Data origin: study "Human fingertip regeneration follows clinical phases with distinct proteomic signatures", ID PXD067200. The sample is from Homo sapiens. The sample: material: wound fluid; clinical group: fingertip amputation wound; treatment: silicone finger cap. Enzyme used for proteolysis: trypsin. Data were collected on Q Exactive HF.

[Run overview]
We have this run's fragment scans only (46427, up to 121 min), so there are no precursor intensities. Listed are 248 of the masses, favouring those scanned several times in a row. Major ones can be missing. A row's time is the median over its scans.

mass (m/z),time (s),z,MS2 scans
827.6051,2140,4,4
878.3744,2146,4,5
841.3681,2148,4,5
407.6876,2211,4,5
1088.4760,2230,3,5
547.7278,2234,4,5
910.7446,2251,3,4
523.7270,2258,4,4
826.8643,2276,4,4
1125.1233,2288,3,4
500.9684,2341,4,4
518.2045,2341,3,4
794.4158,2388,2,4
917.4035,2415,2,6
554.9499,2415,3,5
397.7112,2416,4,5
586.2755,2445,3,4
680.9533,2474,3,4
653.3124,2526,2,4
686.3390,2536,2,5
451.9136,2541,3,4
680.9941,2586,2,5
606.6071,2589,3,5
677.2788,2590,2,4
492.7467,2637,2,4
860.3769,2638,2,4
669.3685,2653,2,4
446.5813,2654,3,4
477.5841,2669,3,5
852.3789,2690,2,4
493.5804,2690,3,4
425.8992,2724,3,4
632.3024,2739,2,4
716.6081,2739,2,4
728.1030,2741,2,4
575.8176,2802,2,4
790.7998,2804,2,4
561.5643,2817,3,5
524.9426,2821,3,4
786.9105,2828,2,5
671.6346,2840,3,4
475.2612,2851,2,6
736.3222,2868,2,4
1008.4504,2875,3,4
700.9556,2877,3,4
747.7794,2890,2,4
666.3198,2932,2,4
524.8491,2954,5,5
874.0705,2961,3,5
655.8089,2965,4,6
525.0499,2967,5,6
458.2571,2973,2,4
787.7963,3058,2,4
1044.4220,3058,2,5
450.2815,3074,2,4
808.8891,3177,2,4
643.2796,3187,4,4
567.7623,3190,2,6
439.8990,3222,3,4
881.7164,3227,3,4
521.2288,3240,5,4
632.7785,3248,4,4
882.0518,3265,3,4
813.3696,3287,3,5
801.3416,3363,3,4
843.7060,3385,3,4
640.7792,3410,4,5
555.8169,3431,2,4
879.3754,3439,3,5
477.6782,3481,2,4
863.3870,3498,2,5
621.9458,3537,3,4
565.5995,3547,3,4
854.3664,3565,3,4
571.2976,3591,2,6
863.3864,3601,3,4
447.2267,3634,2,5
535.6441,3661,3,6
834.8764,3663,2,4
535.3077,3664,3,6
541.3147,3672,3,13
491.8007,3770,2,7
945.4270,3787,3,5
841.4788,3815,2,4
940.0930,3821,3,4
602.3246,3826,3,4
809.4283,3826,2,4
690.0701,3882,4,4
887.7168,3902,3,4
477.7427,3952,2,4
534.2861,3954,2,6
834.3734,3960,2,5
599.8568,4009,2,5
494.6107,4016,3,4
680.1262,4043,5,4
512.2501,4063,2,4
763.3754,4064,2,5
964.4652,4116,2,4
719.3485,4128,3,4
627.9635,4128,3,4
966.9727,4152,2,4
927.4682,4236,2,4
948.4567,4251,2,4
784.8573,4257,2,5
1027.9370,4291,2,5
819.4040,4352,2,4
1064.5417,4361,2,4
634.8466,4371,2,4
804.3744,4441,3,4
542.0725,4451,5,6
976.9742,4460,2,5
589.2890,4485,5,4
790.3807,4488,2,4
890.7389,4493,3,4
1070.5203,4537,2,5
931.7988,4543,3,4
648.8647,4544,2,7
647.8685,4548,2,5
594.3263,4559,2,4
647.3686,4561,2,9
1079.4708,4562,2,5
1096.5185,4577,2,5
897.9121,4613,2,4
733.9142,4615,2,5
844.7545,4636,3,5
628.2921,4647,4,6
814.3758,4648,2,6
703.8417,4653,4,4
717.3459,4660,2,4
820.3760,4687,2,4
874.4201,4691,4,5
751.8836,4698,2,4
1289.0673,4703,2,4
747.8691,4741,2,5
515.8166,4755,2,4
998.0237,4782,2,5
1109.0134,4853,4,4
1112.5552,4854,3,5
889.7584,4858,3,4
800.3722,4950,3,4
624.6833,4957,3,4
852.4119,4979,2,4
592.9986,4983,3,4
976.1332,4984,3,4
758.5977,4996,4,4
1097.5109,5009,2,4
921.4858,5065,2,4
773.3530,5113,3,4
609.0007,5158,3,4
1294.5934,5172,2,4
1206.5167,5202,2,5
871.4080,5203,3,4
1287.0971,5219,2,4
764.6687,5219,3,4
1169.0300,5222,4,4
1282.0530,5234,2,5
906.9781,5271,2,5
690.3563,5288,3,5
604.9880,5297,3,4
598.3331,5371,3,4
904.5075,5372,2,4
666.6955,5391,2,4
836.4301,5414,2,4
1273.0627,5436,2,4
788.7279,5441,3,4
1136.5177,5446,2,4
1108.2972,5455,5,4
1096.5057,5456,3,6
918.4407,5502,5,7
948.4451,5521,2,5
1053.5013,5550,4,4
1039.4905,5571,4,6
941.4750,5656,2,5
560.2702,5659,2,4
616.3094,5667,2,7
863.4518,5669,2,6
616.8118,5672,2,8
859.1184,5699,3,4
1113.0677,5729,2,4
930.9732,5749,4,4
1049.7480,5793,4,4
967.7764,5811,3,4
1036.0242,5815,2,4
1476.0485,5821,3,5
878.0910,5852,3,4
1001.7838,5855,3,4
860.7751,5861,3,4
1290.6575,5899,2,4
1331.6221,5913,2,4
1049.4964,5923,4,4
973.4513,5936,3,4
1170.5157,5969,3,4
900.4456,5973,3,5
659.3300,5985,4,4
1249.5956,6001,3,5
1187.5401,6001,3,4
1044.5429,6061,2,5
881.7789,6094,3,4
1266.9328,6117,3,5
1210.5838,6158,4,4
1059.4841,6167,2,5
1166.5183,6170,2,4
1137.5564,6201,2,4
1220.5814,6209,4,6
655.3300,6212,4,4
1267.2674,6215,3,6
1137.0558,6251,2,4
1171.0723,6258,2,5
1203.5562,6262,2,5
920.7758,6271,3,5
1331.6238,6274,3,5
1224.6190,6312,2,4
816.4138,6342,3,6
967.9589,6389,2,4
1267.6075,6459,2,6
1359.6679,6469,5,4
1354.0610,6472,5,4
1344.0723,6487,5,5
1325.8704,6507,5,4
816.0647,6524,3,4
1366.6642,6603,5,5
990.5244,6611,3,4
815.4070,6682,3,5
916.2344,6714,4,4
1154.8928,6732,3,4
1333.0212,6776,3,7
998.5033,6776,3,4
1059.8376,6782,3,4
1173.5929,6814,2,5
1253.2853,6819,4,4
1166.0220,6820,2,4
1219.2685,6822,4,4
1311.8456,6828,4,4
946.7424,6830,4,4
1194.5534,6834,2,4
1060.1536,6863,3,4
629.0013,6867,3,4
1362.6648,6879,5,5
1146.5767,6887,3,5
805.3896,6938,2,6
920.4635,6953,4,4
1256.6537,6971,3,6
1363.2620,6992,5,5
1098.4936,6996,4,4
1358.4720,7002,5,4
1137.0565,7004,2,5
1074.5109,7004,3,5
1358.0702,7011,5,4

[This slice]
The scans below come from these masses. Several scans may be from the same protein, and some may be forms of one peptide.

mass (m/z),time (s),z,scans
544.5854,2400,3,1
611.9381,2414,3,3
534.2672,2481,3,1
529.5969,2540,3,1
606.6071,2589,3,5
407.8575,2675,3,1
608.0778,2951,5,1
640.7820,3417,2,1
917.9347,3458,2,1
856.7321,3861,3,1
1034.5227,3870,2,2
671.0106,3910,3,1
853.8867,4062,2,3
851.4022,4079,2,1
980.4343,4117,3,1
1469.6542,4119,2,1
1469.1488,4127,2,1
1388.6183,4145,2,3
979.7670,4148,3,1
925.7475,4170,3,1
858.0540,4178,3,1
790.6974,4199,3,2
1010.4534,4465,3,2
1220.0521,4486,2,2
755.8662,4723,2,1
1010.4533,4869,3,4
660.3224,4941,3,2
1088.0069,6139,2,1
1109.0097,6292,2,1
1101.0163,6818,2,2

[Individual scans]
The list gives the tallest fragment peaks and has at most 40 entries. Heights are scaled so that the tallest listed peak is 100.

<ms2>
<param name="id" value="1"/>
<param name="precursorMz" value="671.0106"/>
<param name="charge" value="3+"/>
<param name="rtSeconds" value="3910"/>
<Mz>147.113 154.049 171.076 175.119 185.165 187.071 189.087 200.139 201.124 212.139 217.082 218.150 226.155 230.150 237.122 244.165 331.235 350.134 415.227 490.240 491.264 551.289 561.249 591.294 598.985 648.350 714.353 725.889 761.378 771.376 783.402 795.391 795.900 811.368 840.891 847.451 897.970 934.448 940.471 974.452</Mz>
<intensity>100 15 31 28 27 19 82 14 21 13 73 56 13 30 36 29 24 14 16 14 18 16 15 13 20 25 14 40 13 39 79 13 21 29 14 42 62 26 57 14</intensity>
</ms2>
Ion assignments:
  147.11 y1+
  189.09 a2+
  783.40 y13++
  217.08 b2+
  897.97 y15++
  218.15 y2+
  847.45 y14++
  725.89 y12++
  230.15 int(TK)
  331.24 y3+
  201.12 y2-NH3+
  598.99 y15+++
  491.26 y4+
  561.25 b5+
  840.89 b14++
  200.14 y2-H2O+
  212.14 int(TK-H2O)
Best match: SETKDLLFRDDTVC[Carbamidomethyl]LAK
How sure: 0.99

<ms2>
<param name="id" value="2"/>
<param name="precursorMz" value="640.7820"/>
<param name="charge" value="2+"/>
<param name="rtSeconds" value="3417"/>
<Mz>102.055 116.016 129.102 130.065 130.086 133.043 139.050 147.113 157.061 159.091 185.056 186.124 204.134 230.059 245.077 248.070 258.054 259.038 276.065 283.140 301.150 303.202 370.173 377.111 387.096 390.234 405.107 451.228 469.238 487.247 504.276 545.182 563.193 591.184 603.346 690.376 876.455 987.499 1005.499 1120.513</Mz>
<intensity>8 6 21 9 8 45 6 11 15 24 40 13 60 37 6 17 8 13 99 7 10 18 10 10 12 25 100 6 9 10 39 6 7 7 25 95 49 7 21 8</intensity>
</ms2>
Ion assignments:
  405.11 b3+
  276.07 b2+
  690.38 y7+
  204.13 y2+
  876.46 y8+
  133.04 a1+
  504.28 y5+
  603.35 y6+
  390.23 y4+
  159.09 imm W
  129.10 y1-H2O+
  1005.50 y9+
  303.20 y3+
  248.07 a2+
  186.12 y2-H2O+
  387.10 b3-H2O+
  147.11 y1+
  301.15 int(SVN)
  377.11 a3+
  487.25 y5-NH3+
  130.09 y1-NH3+
  102.06 imm E
  258.05 b2-H2O+
  563.19 a4+
  591.18 b4+
  283.14 int(SVN-H2O)
  245.08 int(DE)
Best match: C[Carbamidomethyl]DEWSVNSVGK
How sure: 0.99

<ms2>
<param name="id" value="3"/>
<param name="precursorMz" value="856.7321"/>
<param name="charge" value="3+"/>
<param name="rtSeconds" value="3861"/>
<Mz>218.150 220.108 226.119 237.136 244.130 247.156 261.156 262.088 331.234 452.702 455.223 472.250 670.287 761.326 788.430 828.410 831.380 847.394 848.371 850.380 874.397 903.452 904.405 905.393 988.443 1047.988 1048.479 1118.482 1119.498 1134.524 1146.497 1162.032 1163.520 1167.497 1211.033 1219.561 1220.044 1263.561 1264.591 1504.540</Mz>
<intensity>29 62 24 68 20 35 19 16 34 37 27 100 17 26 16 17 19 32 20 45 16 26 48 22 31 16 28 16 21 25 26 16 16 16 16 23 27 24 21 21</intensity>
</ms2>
Ion assignments:
  472.25 y4+
  988.44 y8+
  455.22 y4-NH3+
  761.33 y6+
  244.13 y2-NH3+
  261.16 y2+
  874.40 y7+
  1118.48 b9-NH3+
Best match: [Carbamyl]-KDSSLC[Carbamidomethyl]KLC[Carbamidomethyl]MGSGLNLC[Carbamidomethyl]EPNNK
How sure: 0.25
Other contenders: K[Carbamyl]DSSLC[Carbamidomethyl]KLC[Carbamidomethyl]MGSGLNLC[Carbamidomethyl]EPNNK 0.05

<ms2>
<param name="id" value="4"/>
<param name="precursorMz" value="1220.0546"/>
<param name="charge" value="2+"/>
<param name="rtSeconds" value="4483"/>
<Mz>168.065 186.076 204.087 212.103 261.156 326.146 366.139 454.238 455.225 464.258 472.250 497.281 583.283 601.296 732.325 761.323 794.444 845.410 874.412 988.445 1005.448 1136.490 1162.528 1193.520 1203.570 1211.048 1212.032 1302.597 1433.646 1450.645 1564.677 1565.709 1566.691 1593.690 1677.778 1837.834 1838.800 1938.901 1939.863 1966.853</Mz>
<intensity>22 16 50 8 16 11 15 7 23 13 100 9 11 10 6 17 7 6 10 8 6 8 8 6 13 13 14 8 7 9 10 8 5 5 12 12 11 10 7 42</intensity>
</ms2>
Ion assignments:
  472.25 y4+
  455.23 y4-NH3+
  761.32 y6+
  261.16 y2+
  1211.05 precursor-H2O++
  1838.80 b16+
  326.15 int(PNN)
  583.28 y5-H2O+
  601.30 y5+
  874.41 y7+
  212.10 int(PN)
  1162.53 y20++
  1565.71 b14+
  988.45 y8+
  1302.60 y12+
  454.24 y4-H2O+
  1433.65 y13+
  1593.69 y14+
Best match: DSSLC[Carbamidomethyl]K[Trimethyl]LC[Carbamidomethyl]MGSGLNLC[Carbamidomethyl]EPNNK
How sure: 0.80

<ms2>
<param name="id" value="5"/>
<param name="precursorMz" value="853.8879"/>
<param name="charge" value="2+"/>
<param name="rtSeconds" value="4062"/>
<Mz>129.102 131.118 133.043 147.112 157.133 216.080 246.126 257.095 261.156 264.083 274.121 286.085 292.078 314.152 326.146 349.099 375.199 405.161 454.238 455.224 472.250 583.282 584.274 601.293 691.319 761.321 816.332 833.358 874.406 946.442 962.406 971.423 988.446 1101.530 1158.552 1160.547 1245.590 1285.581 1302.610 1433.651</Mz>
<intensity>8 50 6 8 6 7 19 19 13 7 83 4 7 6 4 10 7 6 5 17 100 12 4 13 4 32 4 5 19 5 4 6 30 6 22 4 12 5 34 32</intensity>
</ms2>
Ion assignments:
  472.25 y4+
  274.12 b2+
  1302.61 y12+
  1433.65 y13+
  761.32 y6+
  988.45 y8+
  1158.55 y10+
  246.13 a2+
  874.41 y7+
  455.22 y4-NH3+
  601.29 y5+
  261.16 y2+
  583.28 y5-H2O+
  1245.59 y11+
  349.10 int(C[Carbamidomethyl]MG)
  129.10 y1-H2O+
  147.11 y1+
  292.08 int(C[Carbamidomethyl]M)
  264.08 int(C[Carbamidomethyl]M-CO)
  375.20 y3+
  1101.53 y9+
  971.42 y8-NH3+
  405.16 b3+
  133.04 imm C(cam)
  833.36 b8+
  946.44 b9+
  454.24 y4-H2O+
  1285.58 y12-NH3+
  326.15 int(PNN)
  584.27 y5-NH3+
  816.33 b8-NH3+
Best match: LC[Carbamidomethyl]MGSGLNLC[Carbamidomethyl]EPNNK
How sure: 0.99

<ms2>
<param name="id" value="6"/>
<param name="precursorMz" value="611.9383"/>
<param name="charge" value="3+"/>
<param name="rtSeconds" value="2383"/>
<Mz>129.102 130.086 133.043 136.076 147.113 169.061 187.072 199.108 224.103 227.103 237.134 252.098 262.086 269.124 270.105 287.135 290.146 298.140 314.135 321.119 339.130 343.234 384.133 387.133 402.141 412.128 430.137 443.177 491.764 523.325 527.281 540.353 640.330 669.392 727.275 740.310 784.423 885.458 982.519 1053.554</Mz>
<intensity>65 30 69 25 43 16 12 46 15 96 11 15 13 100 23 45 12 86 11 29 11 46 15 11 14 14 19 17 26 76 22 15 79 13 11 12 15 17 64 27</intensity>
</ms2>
Ion assignments:
  133.04 imm C(cam)
  129.10 y1-H2O+
  343.23 y3+
  147.11 y1+
  130.09 y1-NH3+
  270.11 b3-H2O+
  430.14 b4-H2O+
  169.06 b2-H2O+
  187.07 b2+
  727.28 b7-H2O+
Best match: EGTC[Carbamidomethyl]PEAP[Oxidation]TDEC[Carbamidomethyl]KPVK
How sure: 0.30
Other contenders: EGTC[Carbamidomethyl]P[Oxidation]EAPTDEC[Carbamidomethyl]KPVK 0.05

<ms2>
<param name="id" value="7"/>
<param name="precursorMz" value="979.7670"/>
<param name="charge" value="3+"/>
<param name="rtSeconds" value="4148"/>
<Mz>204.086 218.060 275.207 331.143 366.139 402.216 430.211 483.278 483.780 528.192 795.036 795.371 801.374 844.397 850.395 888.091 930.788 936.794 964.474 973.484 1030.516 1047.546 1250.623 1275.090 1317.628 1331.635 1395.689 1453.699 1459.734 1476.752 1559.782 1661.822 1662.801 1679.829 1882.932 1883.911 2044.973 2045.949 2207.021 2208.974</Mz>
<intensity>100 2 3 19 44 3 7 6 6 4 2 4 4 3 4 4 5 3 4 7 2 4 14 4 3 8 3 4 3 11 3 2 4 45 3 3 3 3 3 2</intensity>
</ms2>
Ion assignments:
  204.09 ox HexNAc
  1679.83 Y1+
  366.14 ox HexHexNAc
  331.14 b3+
  1476.75 Y0+
  430.21 b4+
  528.19 ox Hex2HexNAc
  1047.55 y9+
  402.22 a4+
  2207.02 Y4+
  2044.97 Y3+
  1882.93 Y2+
  1030.52 y9-NH3+
  218.06 b2+
Best match: C[Carbamidomethyl]GLVPVLAENYN[Glycan:HexNAc4Hex4]K
How sure: 0.90

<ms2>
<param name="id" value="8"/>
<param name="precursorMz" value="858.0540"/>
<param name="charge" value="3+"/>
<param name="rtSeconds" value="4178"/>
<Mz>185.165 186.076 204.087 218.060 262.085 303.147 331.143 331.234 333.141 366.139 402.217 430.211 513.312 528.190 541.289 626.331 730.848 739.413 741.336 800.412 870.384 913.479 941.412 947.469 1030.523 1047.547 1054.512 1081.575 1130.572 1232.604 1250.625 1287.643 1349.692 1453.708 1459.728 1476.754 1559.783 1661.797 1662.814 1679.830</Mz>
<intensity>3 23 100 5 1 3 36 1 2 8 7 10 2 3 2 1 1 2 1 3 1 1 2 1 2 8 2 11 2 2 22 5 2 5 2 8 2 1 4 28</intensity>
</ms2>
Ion assignments:
  204.09 ox HexNAc
  331.14 b3+
  1679.83 Y1+
  186.08 ox HexNAc-H2O
  430.21 b4+
  366.14 ox HexHexNAc
  1047.55 y9+
  1476.75 Y0+
  402.22 a4+
  218.06 b2+
  303.15 a3+
  528.19 ox Hex2HexNAc
  1030.52 y9-NH3+
  739.41 b7+
  626.33 b6+
Best match: C[Carbamidomethyl]GLVPVLAENYN[Glycan:HexNAc3Hex3]K
How sure: 0.90

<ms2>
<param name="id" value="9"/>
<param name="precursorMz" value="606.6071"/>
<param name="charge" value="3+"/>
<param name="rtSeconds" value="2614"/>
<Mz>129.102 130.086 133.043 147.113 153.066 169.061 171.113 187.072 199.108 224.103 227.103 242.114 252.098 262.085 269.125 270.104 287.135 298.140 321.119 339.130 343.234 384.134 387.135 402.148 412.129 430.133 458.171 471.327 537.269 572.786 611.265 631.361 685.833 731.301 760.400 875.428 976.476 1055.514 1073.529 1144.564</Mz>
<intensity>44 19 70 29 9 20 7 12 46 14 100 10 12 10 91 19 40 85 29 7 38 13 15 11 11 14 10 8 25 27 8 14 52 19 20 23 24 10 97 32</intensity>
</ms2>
Ion assignments:
  227.10 int(PE)
  1073.53 y9+
  298.14 int(PEA)
  133.04 imm C(cam)
  685.83 y12++
  199.11 int(PT)
  129.10 y1-H2O+
  343.23 y3+
  1144.56 y10+
  147.11 y1+
  572.79 y10++
  537.27 y9++
  976.48 y8+
  875.43 y7+
  169.06 b2-H2O+
  760.40 y6+
  130.09 y1-NH3+
  731.30 int(PTDEC[Carbamidomethyl]K)
  387.14 int(C[Carbamidomethyl]PE)
  631.36 y5+
  187.07 b2+
  262.09 int(TC[Carbamidomethyl])
  1055.51 y9-H2O+
  458.17 int(C[Carbamidomethyl]PEA)
  611.27 int(PEAPTD)
  471.33 y4+
  171.11 int(PT-CO)
Best match: EGTC[Carbamidomethyl]PEAPTDEC[Carbamidomethyl]KPVK
How sure: 0.99

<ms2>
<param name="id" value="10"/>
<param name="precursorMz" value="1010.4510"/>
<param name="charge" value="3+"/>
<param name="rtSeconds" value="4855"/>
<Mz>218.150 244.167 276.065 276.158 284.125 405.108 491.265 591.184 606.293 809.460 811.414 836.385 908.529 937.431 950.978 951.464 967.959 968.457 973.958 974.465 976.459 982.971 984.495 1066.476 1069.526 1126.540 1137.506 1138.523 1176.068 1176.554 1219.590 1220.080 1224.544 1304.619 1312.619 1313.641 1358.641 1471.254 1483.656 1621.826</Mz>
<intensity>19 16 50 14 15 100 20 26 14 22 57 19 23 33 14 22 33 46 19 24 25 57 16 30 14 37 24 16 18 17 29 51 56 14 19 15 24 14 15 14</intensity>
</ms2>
Against scan 2, the neutral mass is about 1748.78 Da heavier. Shared peaks include that scan's b2+, b3+ and b4+.
Ion assignments:
  405.11 b3+
  1224.54 y11+
  1220.08 y22++
  276.07 b2+
  968.46 y17-NH3++
  967.96 y17-H2O++
  937.43 y8+
  1066.48 y9+
  591.18 b4+
  1137.51 y10+
  491.27 y4+
  218.15 y2+
  836.39 y7+
  1483.66 y13+
  606.29 y5+
Best match: C[Carbamidomethyl]DEWSVNSVGK[Trimethyl]IEC[Carbamidomethyl]VSAETTEDC[Carbamidomethyl]IAK
How sure: 0.75

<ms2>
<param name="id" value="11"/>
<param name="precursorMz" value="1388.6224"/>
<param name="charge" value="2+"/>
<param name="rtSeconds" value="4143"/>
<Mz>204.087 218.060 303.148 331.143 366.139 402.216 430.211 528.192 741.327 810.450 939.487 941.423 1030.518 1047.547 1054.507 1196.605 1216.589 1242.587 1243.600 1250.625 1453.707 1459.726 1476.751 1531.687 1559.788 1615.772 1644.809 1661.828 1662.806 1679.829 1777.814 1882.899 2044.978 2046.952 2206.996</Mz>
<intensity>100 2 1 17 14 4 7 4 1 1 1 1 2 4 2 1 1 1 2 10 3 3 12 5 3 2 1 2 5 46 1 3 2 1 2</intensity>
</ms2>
Ion assignments:
  204.09 ox HexNAc
  1679.83 Y1+
  331.14 b3+
  366.14 ox HexHexNAc
  1476.75 Y0+
  430.21 b4+
  1047.55 y9+
  528.19 ox Hex2HexNAc
  402.22 a4+
  1882.90 Y2+
  2207.00 Y4+
  1030.52 y9-NH3+
  218.06 b2+
  2044.98 Y3+
  303.15 a3+
  939.49 b9+
  1216.59 b11+
  810.45 b8+
Best match: C[Carbamidomethyl]GLVPVLAENYN[Glycan:HexNAc4Hex3]K as its M+1 isotope
How sure: 0.90

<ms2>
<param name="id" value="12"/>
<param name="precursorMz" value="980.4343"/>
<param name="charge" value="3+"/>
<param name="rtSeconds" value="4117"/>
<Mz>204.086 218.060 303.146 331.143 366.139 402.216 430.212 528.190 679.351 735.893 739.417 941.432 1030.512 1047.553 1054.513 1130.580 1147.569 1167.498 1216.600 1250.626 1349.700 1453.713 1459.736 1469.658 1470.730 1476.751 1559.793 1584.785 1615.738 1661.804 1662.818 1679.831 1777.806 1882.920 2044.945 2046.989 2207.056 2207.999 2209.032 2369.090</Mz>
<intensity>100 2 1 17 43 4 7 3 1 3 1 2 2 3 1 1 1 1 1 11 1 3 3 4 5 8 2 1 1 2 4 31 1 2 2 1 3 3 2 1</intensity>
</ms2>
Ion assignments:
  204.09 ox HexNAc
  366.14 ox HexHexNAc
  1679.83 Y1+
  331.14 b3+
  1476.75 Y0+
  430.21 b4+
  402.22 a4+
  1047.55 y9+
  528.19 ox Hex2HexNAc
  218.06 b2+
  2044.95 Y3+
  1882.92 Y2+
  1030.51 y9-NH3+
  303.15 a3+
  2369.09 Y5+
  739.42 b7+
  1216.60 b11+
Best match: C[Carbamidomethyl]GLVPVLAENYN[Glycan:HexNAc4Hex4]K as its M+2 isotope
How sure: 0.90

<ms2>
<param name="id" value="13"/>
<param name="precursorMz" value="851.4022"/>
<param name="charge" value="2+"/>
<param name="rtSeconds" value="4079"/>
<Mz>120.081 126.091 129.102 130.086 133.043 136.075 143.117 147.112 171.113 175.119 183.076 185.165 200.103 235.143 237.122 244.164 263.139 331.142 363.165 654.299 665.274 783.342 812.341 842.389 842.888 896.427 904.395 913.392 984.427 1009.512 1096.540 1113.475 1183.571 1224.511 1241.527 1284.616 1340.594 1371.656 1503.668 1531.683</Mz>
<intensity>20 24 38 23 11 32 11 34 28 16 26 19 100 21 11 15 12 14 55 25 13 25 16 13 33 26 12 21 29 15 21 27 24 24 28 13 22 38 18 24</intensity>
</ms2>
Ion assignments:
  1371.66 y12+
  842.89 precursor-NH3++
  171.11 b1+
  896.43 y7+
  654.30 y5+
  783.34 y6+
  1183.57 y10+
  1531.68 y13+
  1096.54 y9+
  120.08 imm F
  175.12 y1+
  1009.51 y8+
  331.14 b2+
  1284.62 y11+
  842.39 precursor-H2O++
  143.12 a1+
  133.04 imm C(cam)
Best match: [Acetyl]-KC[Carbamidomethyl]STSSLLEAC[Carbamidomethyl]TFR
How sure: 0.65
Other contenders: K[Acetyl]C[Carbamidomethyl]STSSLLEAC[Carbamidomethyl]TFR 0.25

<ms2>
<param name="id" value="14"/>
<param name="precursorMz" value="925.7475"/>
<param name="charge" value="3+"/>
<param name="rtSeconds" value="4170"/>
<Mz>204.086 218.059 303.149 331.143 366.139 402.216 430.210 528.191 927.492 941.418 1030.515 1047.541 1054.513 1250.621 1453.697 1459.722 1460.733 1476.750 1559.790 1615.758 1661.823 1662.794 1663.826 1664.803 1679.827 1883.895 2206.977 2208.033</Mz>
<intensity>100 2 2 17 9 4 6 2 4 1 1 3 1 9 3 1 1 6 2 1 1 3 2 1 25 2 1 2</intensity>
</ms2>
Ion assignments:
  204.09 ox HexNAc
  1679.83 Y1+
  331.14 b3+
  366.14 ox HexHexNAc
  430.21 b4+
  1476.75 Y0+
  402.22 a4+
  1047.54 y9+
  528.19 ox Hex2HexNAc
  218.06 b2+
  303.15 a3+
  1030.52 y9-NH3+
  2206.98 Y4+
Best match: C[Carbamidomethyl]GLVPVLAENYN[Glycan:HexNAc4Hex3]K
How sure: 0.90

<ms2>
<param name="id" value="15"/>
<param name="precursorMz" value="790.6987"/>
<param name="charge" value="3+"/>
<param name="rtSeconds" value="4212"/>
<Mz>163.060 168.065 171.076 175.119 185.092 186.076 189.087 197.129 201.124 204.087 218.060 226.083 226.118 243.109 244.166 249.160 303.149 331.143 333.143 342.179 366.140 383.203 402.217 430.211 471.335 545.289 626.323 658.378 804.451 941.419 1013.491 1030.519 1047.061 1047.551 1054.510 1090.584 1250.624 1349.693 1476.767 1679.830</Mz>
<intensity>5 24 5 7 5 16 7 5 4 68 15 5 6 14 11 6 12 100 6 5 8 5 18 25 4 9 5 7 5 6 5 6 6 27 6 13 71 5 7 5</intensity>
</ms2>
Ion assignments:
  331.14 b3+
  204.09 ox HexNAc
  1047.55 y9+
  430.21 b4+
  168.07 ox HexNAc-2H2O
  402.22 a4+
  186.08 ox HexNAc-H2O
  218.06 b2+
  303.15 a3+
  366.14 ox HexHexNAc
  1476.77 Y0+
  1030.52 y9-NH3+
  197.13 int(VP)
  1679.83 Y1+
Best match: C[Carbamidomethyl]GLVPVLAENYN[Glycan:HexNAc2Hex3]K as its M+1 isotope
How sure: 0.90

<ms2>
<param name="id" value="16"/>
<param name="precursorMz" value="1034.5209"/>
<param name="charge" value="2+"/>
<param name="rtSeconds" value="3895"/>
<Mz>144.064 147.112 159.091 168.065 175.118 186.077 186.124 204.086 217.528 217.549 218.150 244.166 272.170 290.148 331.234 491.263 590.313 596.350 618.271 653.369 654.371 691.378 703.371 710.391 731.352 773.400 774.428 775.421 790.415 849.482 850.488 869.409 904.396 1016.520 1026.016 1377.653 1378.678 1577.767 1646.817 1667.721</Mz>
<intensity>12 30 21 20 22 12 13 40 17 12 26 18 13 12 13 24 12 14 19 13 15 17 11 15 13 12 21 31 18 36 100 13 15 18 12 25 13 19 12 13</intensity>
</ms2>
Ion assignments:
  147.11 y1+
  218.15 y2+
  1377.65 b11+
  491.26 y4+
  618.27 b5+
  1577.77 b13+
  691.38 y6+
  904.40 y8-NH3+
  869.41 b14++
  731.35 b6+
  331.23 y3+
  1026.02 precursor-NH3++
Best match: SETK[Carbamidomethyl]DLLFRDDTVC[Carbamidomethyl]LAK
How sure: 0.20
Other contenders: [Carbamidomethyl]-SETKDLLFRDDTVC[Carbamidomethyl]LAK 0.10; SE[Carbamidomethyl]TKDLLFRDDTVC[Carbamidomethyl]LAK 0.05

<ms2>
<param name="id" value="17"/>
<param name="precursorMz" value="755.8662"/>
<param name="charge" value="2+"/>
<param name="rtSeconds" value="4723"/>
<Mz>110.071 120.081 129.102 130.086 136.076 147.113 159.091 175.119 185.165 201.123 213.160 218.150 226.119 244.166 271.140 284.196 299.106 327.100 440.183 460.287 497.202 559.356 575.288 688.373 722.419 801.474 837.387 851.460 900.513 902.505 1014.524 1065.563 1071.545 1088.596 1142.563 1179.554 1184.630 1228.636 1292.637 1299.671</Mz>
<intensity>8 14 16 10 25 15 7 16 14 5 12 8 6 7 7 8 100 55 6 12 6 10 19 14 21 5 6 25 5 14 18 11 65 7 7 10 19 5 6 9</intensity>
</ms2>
Ion assignments:
  299.11 a2+
  1071.55 y9+
  327.10 b2+
  851.46 y7+
  136.08 imm Y
  722.42 y6+
  1184.63 y10+
  1014.52 y8+
  175.12 y1+
  460.29 y4+
  559.36 y5+
  440.18 b3+
  497.20 b4+
  201.12 int(VT)
Best match: M[Dioxidation]YLGYEYVTAIR
How sure: 0.85

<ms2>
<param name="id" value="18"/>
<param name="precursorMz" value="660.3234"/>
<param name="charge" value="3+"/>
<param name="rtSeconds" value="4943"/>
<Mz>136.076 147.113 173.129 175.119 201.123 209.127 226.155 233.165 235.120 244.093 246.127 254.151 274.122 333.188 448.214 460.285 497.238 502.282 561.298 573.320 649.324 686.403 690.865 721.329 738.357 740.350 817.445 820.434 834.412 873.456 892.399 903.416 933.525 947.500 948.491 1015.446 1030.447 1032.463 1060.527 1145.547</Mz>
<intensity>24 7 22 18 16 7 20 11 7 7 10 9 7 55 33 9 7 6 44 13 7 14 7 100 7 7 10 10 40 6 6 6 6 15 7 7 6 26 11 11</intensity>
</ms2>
Ion assignments:
  721.33 y6+
  333.19 y3+
  561.30 y5+
  834.41 y7+
  448.21 y4+
  1032.46 b8+
  136.08 imm Y
  226.16 a2+
  175.12 y1+
  947.50 y8+
  1145.55 b9+
  246.13 int(LC[Carbamidomethyl]-CO)
  254.15 b2+
  740.35 b6+
  497.24 b4+
  244.09 int(NE)
  274.12 int(LC[Carbamidomethyl])
  903.42 b7+
Best match: [Delta:H(2)C(2)]-NLNEKDYELLC[Carbamidomethyl]LDGTR
How sure: 0.85

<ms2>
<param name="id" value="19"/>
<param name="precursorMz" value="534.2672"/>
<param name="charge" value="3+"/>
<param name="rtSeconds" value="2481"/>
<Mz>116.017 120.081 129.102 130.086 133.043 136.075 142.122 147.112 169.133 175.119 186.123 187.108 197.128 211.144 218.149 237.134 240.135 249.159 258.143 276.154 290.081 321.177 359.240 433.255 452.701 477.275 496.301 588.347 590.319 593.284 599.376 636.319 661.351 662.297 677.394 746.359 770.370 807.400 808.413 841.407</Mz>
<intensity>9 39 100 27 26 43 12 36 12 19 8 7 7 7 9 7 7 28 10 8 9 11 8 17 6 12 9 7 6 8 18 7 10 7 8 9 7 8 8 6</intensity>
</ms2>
Ion assignments:
  136.08 imm Y
  133.04 imm C(cam)
  175.12 y1+
  496.30 y4+
  359.24 y3+
  770.37 y6+
  841.41 y7+
Best match: KPVEE[Methyl]YANC[Carbamidomethyl]HLAR
How sure: 0.20
Other contenders: KPVE[Methyl]EYANC[Carbamidomethyl]HLAR 0.20

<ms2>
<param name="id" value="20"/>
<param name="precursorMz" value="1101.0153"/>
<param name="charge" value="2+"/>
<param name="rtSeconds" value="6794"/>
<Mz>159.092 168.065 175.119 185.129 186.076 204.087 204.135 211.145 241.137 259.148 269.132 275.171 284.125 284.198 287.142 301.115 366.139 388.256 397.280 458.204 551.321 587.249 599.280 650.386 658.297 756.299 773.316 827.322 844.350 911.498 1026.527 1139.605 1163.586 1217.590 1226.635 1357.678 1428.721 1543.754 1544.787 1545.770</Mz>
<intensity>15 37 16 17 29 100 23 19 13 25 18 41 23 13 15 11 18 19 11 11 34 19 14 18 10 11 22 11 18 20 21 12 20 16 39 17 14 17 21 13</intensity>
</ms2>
Ion assignments:
  275.17 y3+
  1226.64 y12+
  551.32 y5+
  259.15 a2+
  204.14 y2+
  773.32 b7+
  1026.53 y10+
  911.50 y9+
  388.26 y4+
  587.25 b5+
  650.39 y6+
  269.13 b2-H2O+
  844.35 b8+
  1543.75 y15+
  1357.68 y13+
  185.13 int(IA)
  287.14 b2+
  1428.72 y14+
  1139.61 y11+
  458.20 b4+
  301.12 int(NGE)
  827.32 b8-NH3+
Best match: [Acetyl]-IMNGEADAMSLDGGFVYIAGK
How sure: 0.80

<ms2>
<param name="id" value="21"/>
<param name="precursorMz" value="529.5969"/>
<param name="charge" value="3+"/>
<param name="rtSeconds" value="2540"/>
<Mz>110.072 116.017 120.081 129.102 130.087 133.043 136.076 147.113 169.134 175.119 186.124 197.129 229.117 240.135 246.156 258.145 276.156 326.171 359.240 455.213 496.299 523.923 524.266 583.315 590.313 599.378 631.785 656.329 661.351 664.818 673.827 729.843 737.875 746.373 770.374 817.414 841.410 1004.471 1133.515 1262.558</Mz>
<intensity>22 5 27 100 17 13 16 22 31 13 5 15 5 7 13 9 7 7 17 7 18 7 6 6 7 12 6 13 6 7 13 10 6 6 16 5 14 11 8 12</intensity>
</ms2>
Ion assignments:
  169.13 int(PV-CO)
  110.07 imm H
  496.30 y4+
  359.24 y3+
  136.08 imm Y
  770.37 y6+
  197.13 int(PV)
  841.41 y7+
  246.16 y2+
  656.33 y5+
  133.04 imm C(cam)
  175.12 y1+
  1262.56 y10+
  1004.47 y8+
  729.84 y12++
  1133.52 y9+
  326.17 int(PVE)
  455.21 int(PVEE)
  523.92 precursor-NH3+++
  631.79 y10++
  583.32 b5+
  746.37 b6+
  817.41 b7+
  229.12 int(VE)
Best match: KPVEEYANC[Carbamidomethyl]HLAR
How sure: 0.99

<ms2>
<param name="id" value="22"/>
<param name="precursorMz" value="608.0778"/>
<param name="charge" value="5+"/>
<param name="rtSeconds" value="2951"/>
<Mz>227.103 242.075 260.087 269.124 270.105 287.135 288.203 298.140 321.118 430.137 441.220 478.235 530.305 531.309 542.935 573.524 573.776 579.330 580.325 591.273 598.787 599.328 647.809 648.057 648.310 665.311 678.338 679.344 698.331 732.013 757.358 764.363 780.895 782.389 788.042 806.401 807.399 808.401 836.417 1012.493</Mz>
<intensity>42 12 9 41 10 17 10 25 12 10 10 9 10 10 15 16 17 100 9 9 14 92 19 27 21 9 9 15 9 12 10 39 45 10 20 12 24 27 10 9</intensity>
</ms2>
Ion assignments:
  287.14 y2-NH3+
  836.42 y13-H2O++
  430.14 b4-H2O+
  270.11 b3-H2O+
  441.22 y3+
  665.31 y5+
Best match: EGTC[Carbamidomethyl]PEAPTDEC[Carbamidomethyl]K[Acetyl]PVKWC[Carbamidomethyl]ALSHHER
How sure: 0.20
Other contenders: EGTC[Carbamidomethyl]PEAPTDEC[Carbamidomethyl]KPVK[Acetyl]WC[Carbamidomethyl]ALSHHER 0.15

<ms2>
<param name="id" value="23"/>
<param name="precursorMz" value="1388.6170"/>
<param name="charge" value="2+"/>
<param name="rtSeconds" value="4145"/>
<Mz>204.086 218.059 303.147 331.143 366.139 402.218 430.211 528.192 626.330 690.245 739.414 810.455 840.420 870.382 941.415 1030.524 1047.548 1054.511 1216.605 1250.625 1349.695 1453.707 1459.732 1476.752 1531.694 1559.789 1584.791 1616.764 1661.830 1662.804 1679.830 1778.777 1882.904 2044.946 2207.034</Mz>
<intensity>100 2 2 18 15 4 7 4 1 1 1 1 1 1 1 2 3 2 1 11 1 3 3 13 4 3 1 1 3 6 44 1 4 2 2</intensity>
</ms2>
Ion assignments:
  204.09 ox HexNAc
  1679.83 Y1+
  331.14 b3+
  366.14 ox HexHexNAc
  1476.75 Y0+
  430.21 b4+
  528.19 ox Hex2HexNAc
  402.22 a4+
  1882.90 Y2+
  1047.55 y9+
  2207.03 Y4+
  1030.52 y9-NH3+
  218.06 b2+
  303.15 a3+
  2044.95 Y3+
  1216.61 b11+
  739.41 b7+
  840.42 Y1++
  810.46 b8+
  626.33 b6+
Best match: C[Carbamidomethyl]GLVPVLAENYN[Glycan:HexNAc4Hex3]K as its M+1 isotope
How sure: 0.90

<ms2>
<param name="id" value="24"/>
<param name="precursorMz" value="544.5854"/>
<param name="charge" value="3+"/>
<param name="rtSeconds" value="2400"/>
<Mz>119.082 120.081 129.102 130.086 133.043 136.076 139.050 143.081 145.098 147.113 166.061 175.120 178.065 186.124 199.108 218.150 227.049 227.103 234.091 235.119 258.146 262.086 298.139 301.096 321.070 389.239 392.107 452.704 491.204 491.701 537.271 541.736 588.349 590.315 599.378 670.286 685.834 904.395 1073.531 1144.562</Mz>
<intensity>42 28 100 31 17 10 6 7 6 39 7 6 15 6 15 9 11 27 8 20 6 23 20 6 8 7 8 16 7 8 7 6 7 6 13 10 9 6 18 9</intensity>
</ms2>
Relative to scan 9, the neutral mass is about 186.07 Da lighter. Recurring here: scan 9's y1+, y9+, y9++, y10+ and y12++.
Ion assignments:
  129.10 y1-H2O+
  147.11 y1+
  130.09 y1-NH3+
  262.09 b2+
  298.14 int(PEA)
  1073.53 y9+
  133.04 imm C(cam)
  685.83 y12++
  1144.56 y10+
  234.09 a2+
  537.27 y9++
Best match: TC[Carbamidomethyl]PEAPTDEC[Carbamidomethyl]KPVK
How sure: 0.85

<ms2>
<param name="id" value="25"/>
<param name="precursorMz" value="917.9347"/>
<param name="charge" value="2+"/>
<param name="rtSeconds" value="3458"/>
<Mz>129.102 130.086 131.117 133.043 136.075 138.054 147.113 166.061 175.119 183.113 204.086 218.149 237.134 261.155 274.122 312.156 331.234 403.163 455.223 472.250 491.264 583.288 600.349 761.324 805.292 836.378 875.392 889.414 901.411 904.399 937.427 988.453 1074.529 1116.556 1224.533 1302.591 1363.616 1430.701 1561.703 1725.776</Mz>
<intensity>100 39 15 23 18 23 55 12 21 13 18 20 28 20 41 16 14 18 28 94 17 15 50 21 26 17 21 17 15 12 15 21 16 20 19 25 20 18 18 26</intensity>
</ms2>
Relative to scan 5, the neutral mass is about 128.09 Da heavier. The peaks in common include that scan's y1+, y2+, y4+, y6+ and y8+.
Ion assignments:
  129.10 y1-H2O+
  472.25 y4+
  147.11 y1+
  130.09 y1-NH3+
  455.22 y4-NH3+
  133.04 imm C(cam)
  761.32 y6+
  988.45 y8+
  261.16 y2+
  1363.62 b12+
  403.16 int(LC[Carbamidomethyl]E)
  583.29 y5-H2O+
Best match: KLC[Carbamidomethyl]MGSGLNLC[Carbamidomethyl]EPNNK
How sure: 0.90

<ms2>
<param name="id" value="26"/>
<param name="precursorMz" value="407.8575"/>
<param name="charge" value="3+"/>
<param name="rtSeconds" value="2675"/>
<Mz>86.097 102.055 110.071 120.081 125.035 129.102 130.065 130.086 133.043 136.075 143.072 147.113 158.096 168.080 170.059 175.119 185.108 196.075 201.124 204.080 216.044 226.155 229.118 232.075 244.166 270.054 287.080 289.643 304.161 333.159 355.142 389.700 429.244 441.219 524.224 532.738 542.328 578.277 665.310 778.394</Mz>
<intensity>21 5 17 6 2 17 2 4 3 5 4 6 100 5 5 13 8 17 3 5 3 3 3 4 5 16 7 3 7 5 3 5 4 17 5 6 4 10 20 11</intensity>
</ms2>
Ion assignments:
  86.10 imm L/I
  665.31 y5+
  441.22 y3+
  110.07 imm H
  175.12 y1+
  778.39 y6+
  578.28 y4+
  185.11 a1+
  304.16 y2+
  102.06 imm E
  333.16 y5++
  389.70 y6++
  524.22 b8++
  289.64 y4++
  133.04 imm C(cam)
Best match: [Delta:H(2)C(2)]-WC[Carbamidomethyl]ALSHHER
How sure: 0.85

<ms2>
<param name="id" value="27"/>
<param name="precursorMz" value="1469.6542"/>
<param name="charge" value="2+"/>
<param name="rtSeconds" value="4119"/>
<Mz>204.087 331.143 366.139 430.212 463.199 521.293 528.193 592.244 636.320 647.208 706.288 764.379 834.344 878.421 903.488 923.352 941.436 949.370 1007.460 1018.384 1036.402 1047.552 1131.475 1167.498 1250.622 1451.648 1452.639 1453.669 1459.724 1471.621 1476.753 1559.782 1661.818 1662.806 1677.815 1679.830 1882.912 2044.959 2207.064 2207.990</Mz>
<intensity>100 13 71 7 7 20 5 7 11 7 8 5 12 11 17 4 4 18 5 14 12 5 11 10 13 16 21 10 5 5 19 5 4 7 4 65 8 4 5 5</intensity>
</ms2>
Ion assignments: none made
Best match: no confident match

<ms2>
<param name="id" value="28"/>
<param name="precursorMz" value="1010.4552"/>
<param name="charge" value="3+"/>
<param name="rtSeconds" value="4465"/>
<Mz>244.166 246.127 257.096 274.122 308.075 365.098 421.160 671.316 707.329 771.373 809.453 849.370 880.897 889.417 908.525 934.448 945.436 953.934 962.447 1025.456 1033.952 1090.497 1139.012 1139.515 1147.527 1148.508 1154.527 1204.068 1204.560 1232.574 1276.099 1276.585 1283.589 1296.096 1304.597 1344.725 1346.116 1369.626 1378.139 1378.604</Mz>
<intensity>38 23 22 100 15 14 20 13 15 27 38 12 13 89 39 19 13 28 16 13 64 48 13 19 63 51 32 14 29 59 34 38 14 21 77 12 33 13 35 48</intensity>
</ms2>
Ion assignments:
  274.12 b2+
  1378.60 y24++
  1276.59 y22++
  1154.53 y10+
  1204.56 y20++
  771.37 y7+
  246.13 a2+
  1296.10 y23-H2O++
  421.16 b3+
  1139.52 y19-NH3++
  934.45 y8+
  962.45 b9+
  1283.59 y11+
  365.10 int(C[Carbamidomethyl]M[Oxidation]G)
  1025.46 y17-H2O++
  945.44 y16-H2O++
  1369.63 y24-H2O++
  671.32 b7-CH4SO+
  1139.01 y19-H2O++
  849.37 b8+
Best match: LC[Carbamidomethyl]M[Oxidation]GSGLNLC[Carbamidomethyl]EPNNK[Trimethyl]EGYYGYTGAFR
How sure: 0.35

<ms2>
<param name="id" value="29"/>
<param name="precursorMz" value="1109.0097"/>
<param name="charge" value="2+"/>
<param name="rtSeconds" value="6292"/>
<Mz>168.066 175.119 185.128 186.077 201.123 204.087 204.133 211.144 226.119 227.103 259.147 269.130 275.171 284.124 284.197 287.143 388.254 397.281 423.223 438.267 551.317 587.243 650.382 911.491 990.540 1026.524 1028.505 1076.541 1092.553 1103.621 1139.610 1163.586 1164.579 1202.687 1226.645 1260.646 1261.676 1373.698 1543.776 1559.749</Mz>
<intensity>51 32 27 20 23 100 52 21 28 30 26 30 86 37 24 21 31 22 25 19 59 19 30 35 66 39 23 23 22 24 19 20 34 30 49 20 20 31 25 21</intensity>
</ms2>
Ion assignments:
  275.17 y3+
  551.32 y5+
  204.13 y2+
  1226.65 y12+
  1026.52 y10+
  911.49 y9+
  1373.70 y13+
  388.25 y4+
  650.38 y6+
  269.13 b2-H2O+
  185.13 int(IA)
  259.15 a2+
  201.12 int(SL)
  287.14 b2+
  1559.75 y15+
  587.24 b5+
  1139.61 y11+
Best match: [Acetyl]-IMNGEADAM[Oxidation]SLDGGFVYIAGK
How sure: 0.65

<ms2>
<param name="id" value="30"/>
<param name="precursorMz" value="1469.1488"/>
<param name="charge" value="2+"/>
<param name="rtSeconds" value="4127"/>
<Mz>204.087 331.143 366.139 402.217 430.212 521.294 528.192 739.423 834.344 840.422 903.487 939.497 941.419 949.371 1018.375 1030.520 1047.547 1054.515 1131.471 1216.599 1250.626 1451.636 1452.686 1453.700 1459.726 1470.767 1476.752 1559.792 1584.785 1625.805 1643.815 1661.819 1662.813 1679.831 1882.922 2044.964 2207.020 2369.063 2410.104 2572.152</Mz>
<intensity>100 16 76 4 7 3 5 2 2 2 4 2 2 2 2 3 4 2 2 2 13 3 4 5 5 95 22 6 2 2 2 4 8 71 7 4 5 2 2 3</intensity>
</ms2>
Ion assignments:
  204.09 ox HexNAc
  366.14 ox HexHexNAc
  1679.83 Y1+
  1476.75 Y0+
  331.14 b3+
  430.21 b4+
  1882.92 Y2+
  2207.02 Y4+
  528.19 ox Hex2HexNAc
  1047.55 y9+
  2044.96 Y3+
  402.22 a4+
  1030.52 y9-NH3+
  1216.60 b11+
  840.42 Y1++
  2369.06 Y5+
  739.42 b7+
  939.50 b9+
Best match: C[Carbamidomethyl]GLVPVLAENYN[Glycan:HexNAc4Hex4]K
How sure: 0.90

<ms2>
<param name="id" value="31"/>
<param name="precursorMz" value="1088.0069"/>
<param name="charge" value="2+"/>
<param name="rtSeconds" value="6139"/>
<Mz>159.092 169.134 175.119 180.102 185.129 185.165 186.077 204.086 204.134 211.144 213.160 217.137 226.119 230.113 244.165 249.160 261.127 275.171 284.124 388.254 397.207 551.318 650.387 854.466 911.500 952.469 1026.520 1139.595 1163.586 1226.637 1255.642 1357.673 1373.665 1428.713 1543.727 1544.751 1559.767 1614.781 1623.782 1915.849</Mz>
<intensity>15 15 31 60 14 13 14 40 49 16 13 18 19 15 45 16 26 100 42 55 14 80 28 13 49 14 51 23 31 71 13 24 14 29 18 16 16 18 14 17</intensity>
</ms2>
Ion assignments:
  275.17 y3+
  551.32 y5+
  1226.64 y12+
  388.25 y4+
  1026.52 y10+
  204.13 y2+
  911.50 y9+
  1428.71 y14+
  650.39 y6+
  261.13 b2+
  1357.67 y13+
  1139.60 y11+
  1543.73 y15+
  1614.78 y16+
  185.13 int(IA)
  854.47 y8+
Best match: IM[Oxidation]NGEADAMSLDGGFVYIAGK
How sure: 0.99

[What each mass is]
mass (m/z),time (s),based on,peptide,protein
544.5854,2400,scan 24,TC[Carbamidomethyl]PEAPTDEC[Carbamidomethyl]KPVK,TF
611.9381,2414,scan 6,EGTC[Carbamidomethyl]PEAP[Oxidation]TDEC[Carbamidomethyl]KPVK (only a guess),"TF, if the peptide is right"
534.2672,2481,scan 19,KPVEE[Methyl]YANC[Carbamidomethyl]HLAR (only a guess),"TF, if the peptide is right"
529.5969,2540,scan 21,KPVEEYANC[Carbamidomethyl]HLAR,TF
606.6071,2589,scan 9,EGTC[Carbamidomethyl]PEAPTDEC[Carbamidomethyl]KPVK,TF
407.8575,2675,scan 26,[Delta:H(2)C(2)]-WC[Carbamidomethyl]ALSHHER,TF
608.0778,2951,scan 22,EGTC[Carbamidomethyl]PEAPTDEC[Carbamidomethyl]K[Acetyl]PVKWC[Carbamidomethyl]ALSHHER (only a guess),"TF, if the peptide is right"
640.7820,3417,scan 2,C[Carbamidomethyl]DEWSVNSVGK,TF
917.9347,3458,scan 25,KLC[Carbamidomethyl]MGSGLNLC[Carbamidomethyl]EPNNK,TF
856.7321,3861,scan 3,[Carbamyl]-KDSSLC[Carbamidomethyl]KLC[Carbamidomethyl]MGSGLNLC[Carbamidomethyl]EPNNK (only a guess),"TF, if the peptide is right"
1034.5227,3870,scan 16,SETK[Carbamidomethyl]DLLFRDDTVC[Carbamidomethyl]LAK (only a guess),"TF, if the peptide is right"
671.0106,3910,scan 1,SETKDLLFRDDTVC[Carbamidomethyl]LAK,TF
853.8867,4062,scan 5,LC[Carbamidomethyl]MGSGLNLC[Carbamidomethyl]EPNNK,TF
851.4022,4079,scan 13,[Acetyl]-KC[Carbamidomethyl]STSSLLEAC[Carbamidomethyl]TFR (site uncertain),TF
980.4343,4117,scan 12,C[Carbamidomethyl]GLVPVLAENYN[Glycan:HexNAc4Hex4]K as its M+2 isotope,TF
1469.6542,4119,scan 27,not assigned,-
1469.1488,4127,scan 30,C[Carbamidomethyl]GLVPVLAENYN[Glycan:HexNAc4Hex4]K,TF
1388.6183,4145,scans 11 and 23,C[Carbamidomethyl]GLVPVLAENYN[Glycan:HexNAc4Hex3]K as its M+1 isotope,TF
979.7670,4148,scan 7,C[Carbamidomethyl]GLVPVLAENYN[Glycan:HexNAc4Hex4]K,TF
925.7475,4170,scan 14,C[Carbamidomethyl]GLVPVLAENYN[Glycan:HexNAc4Hex3]K,TF
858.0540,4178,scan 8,C[Carbamidomethyl]GLVPVLAENYN[Glycan:HexNAc3Hex3]K,TF
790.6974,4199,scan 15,C[Carbamidomethyl]GLVPVLAENYN[Glycan:HexNAc2Hex3]K as its M+1 isotope,TF
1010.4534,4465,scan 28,LC[Carbamidomethyl]M[Oxidation]GSGLNLC[Carbamidomethyl]EPNNK[Trimethyl]EGYYGYTGAFR (only a guess),"TF, if the peptide is right"
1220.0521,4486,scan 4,DSSLC[Carbamidomethyl]K[Trimethyl]LC[Carbamidomethyl]MGSGLNLC[Carbamidomethyl]EPNNK (uncertain),"TF, if the peptide is right"
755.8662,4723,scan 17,M[Dioxidation]YLGYEYVTAIR,TF
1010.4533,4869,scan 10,C[Carbamidomethyl]DEWSVNSVGK[Trimethyl]IEC[Carbamidomethyl]VSAETTEDC[Carbamidomethyl]IAK (uncertain),"TF, if the peptide is right"
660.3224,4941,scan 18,[Delta:H(2)C(2)]-NLNEKDYELLC[Carbamidomethyl]LDGTR,TF
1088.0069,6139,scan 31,IM[Oxidation]NGEADAMSLDGGFVYIAGK,TF
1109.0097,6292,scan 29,[Acetyl]-IMNGEADAM[Oxidation]SLDGGFVYIAGK (uncertain),"TF, if the peptide is right"
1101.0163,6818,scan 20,[Acetyl]-IMNGEADAMSLDGGFVYIAGK (uncertain),"TF, if the peptide is right"

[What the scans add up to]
- Scans 1, 2, 5, 7, 8, 9, 11, 12, 13, 14, 15, 17, 18, 21, 23, 24, 25, 26, 30 and 31: 13 peptides of Serotransferrin (TF, P02787). These scans cover residues 332-343, 347-371, 374-384, 400-433, 515-530, 572-600, 643-659 and 683-696 of its 698 residues. Scans 3, 4, 6, 10, 16, 19, 20, 22, 28 and 29 may belong here too.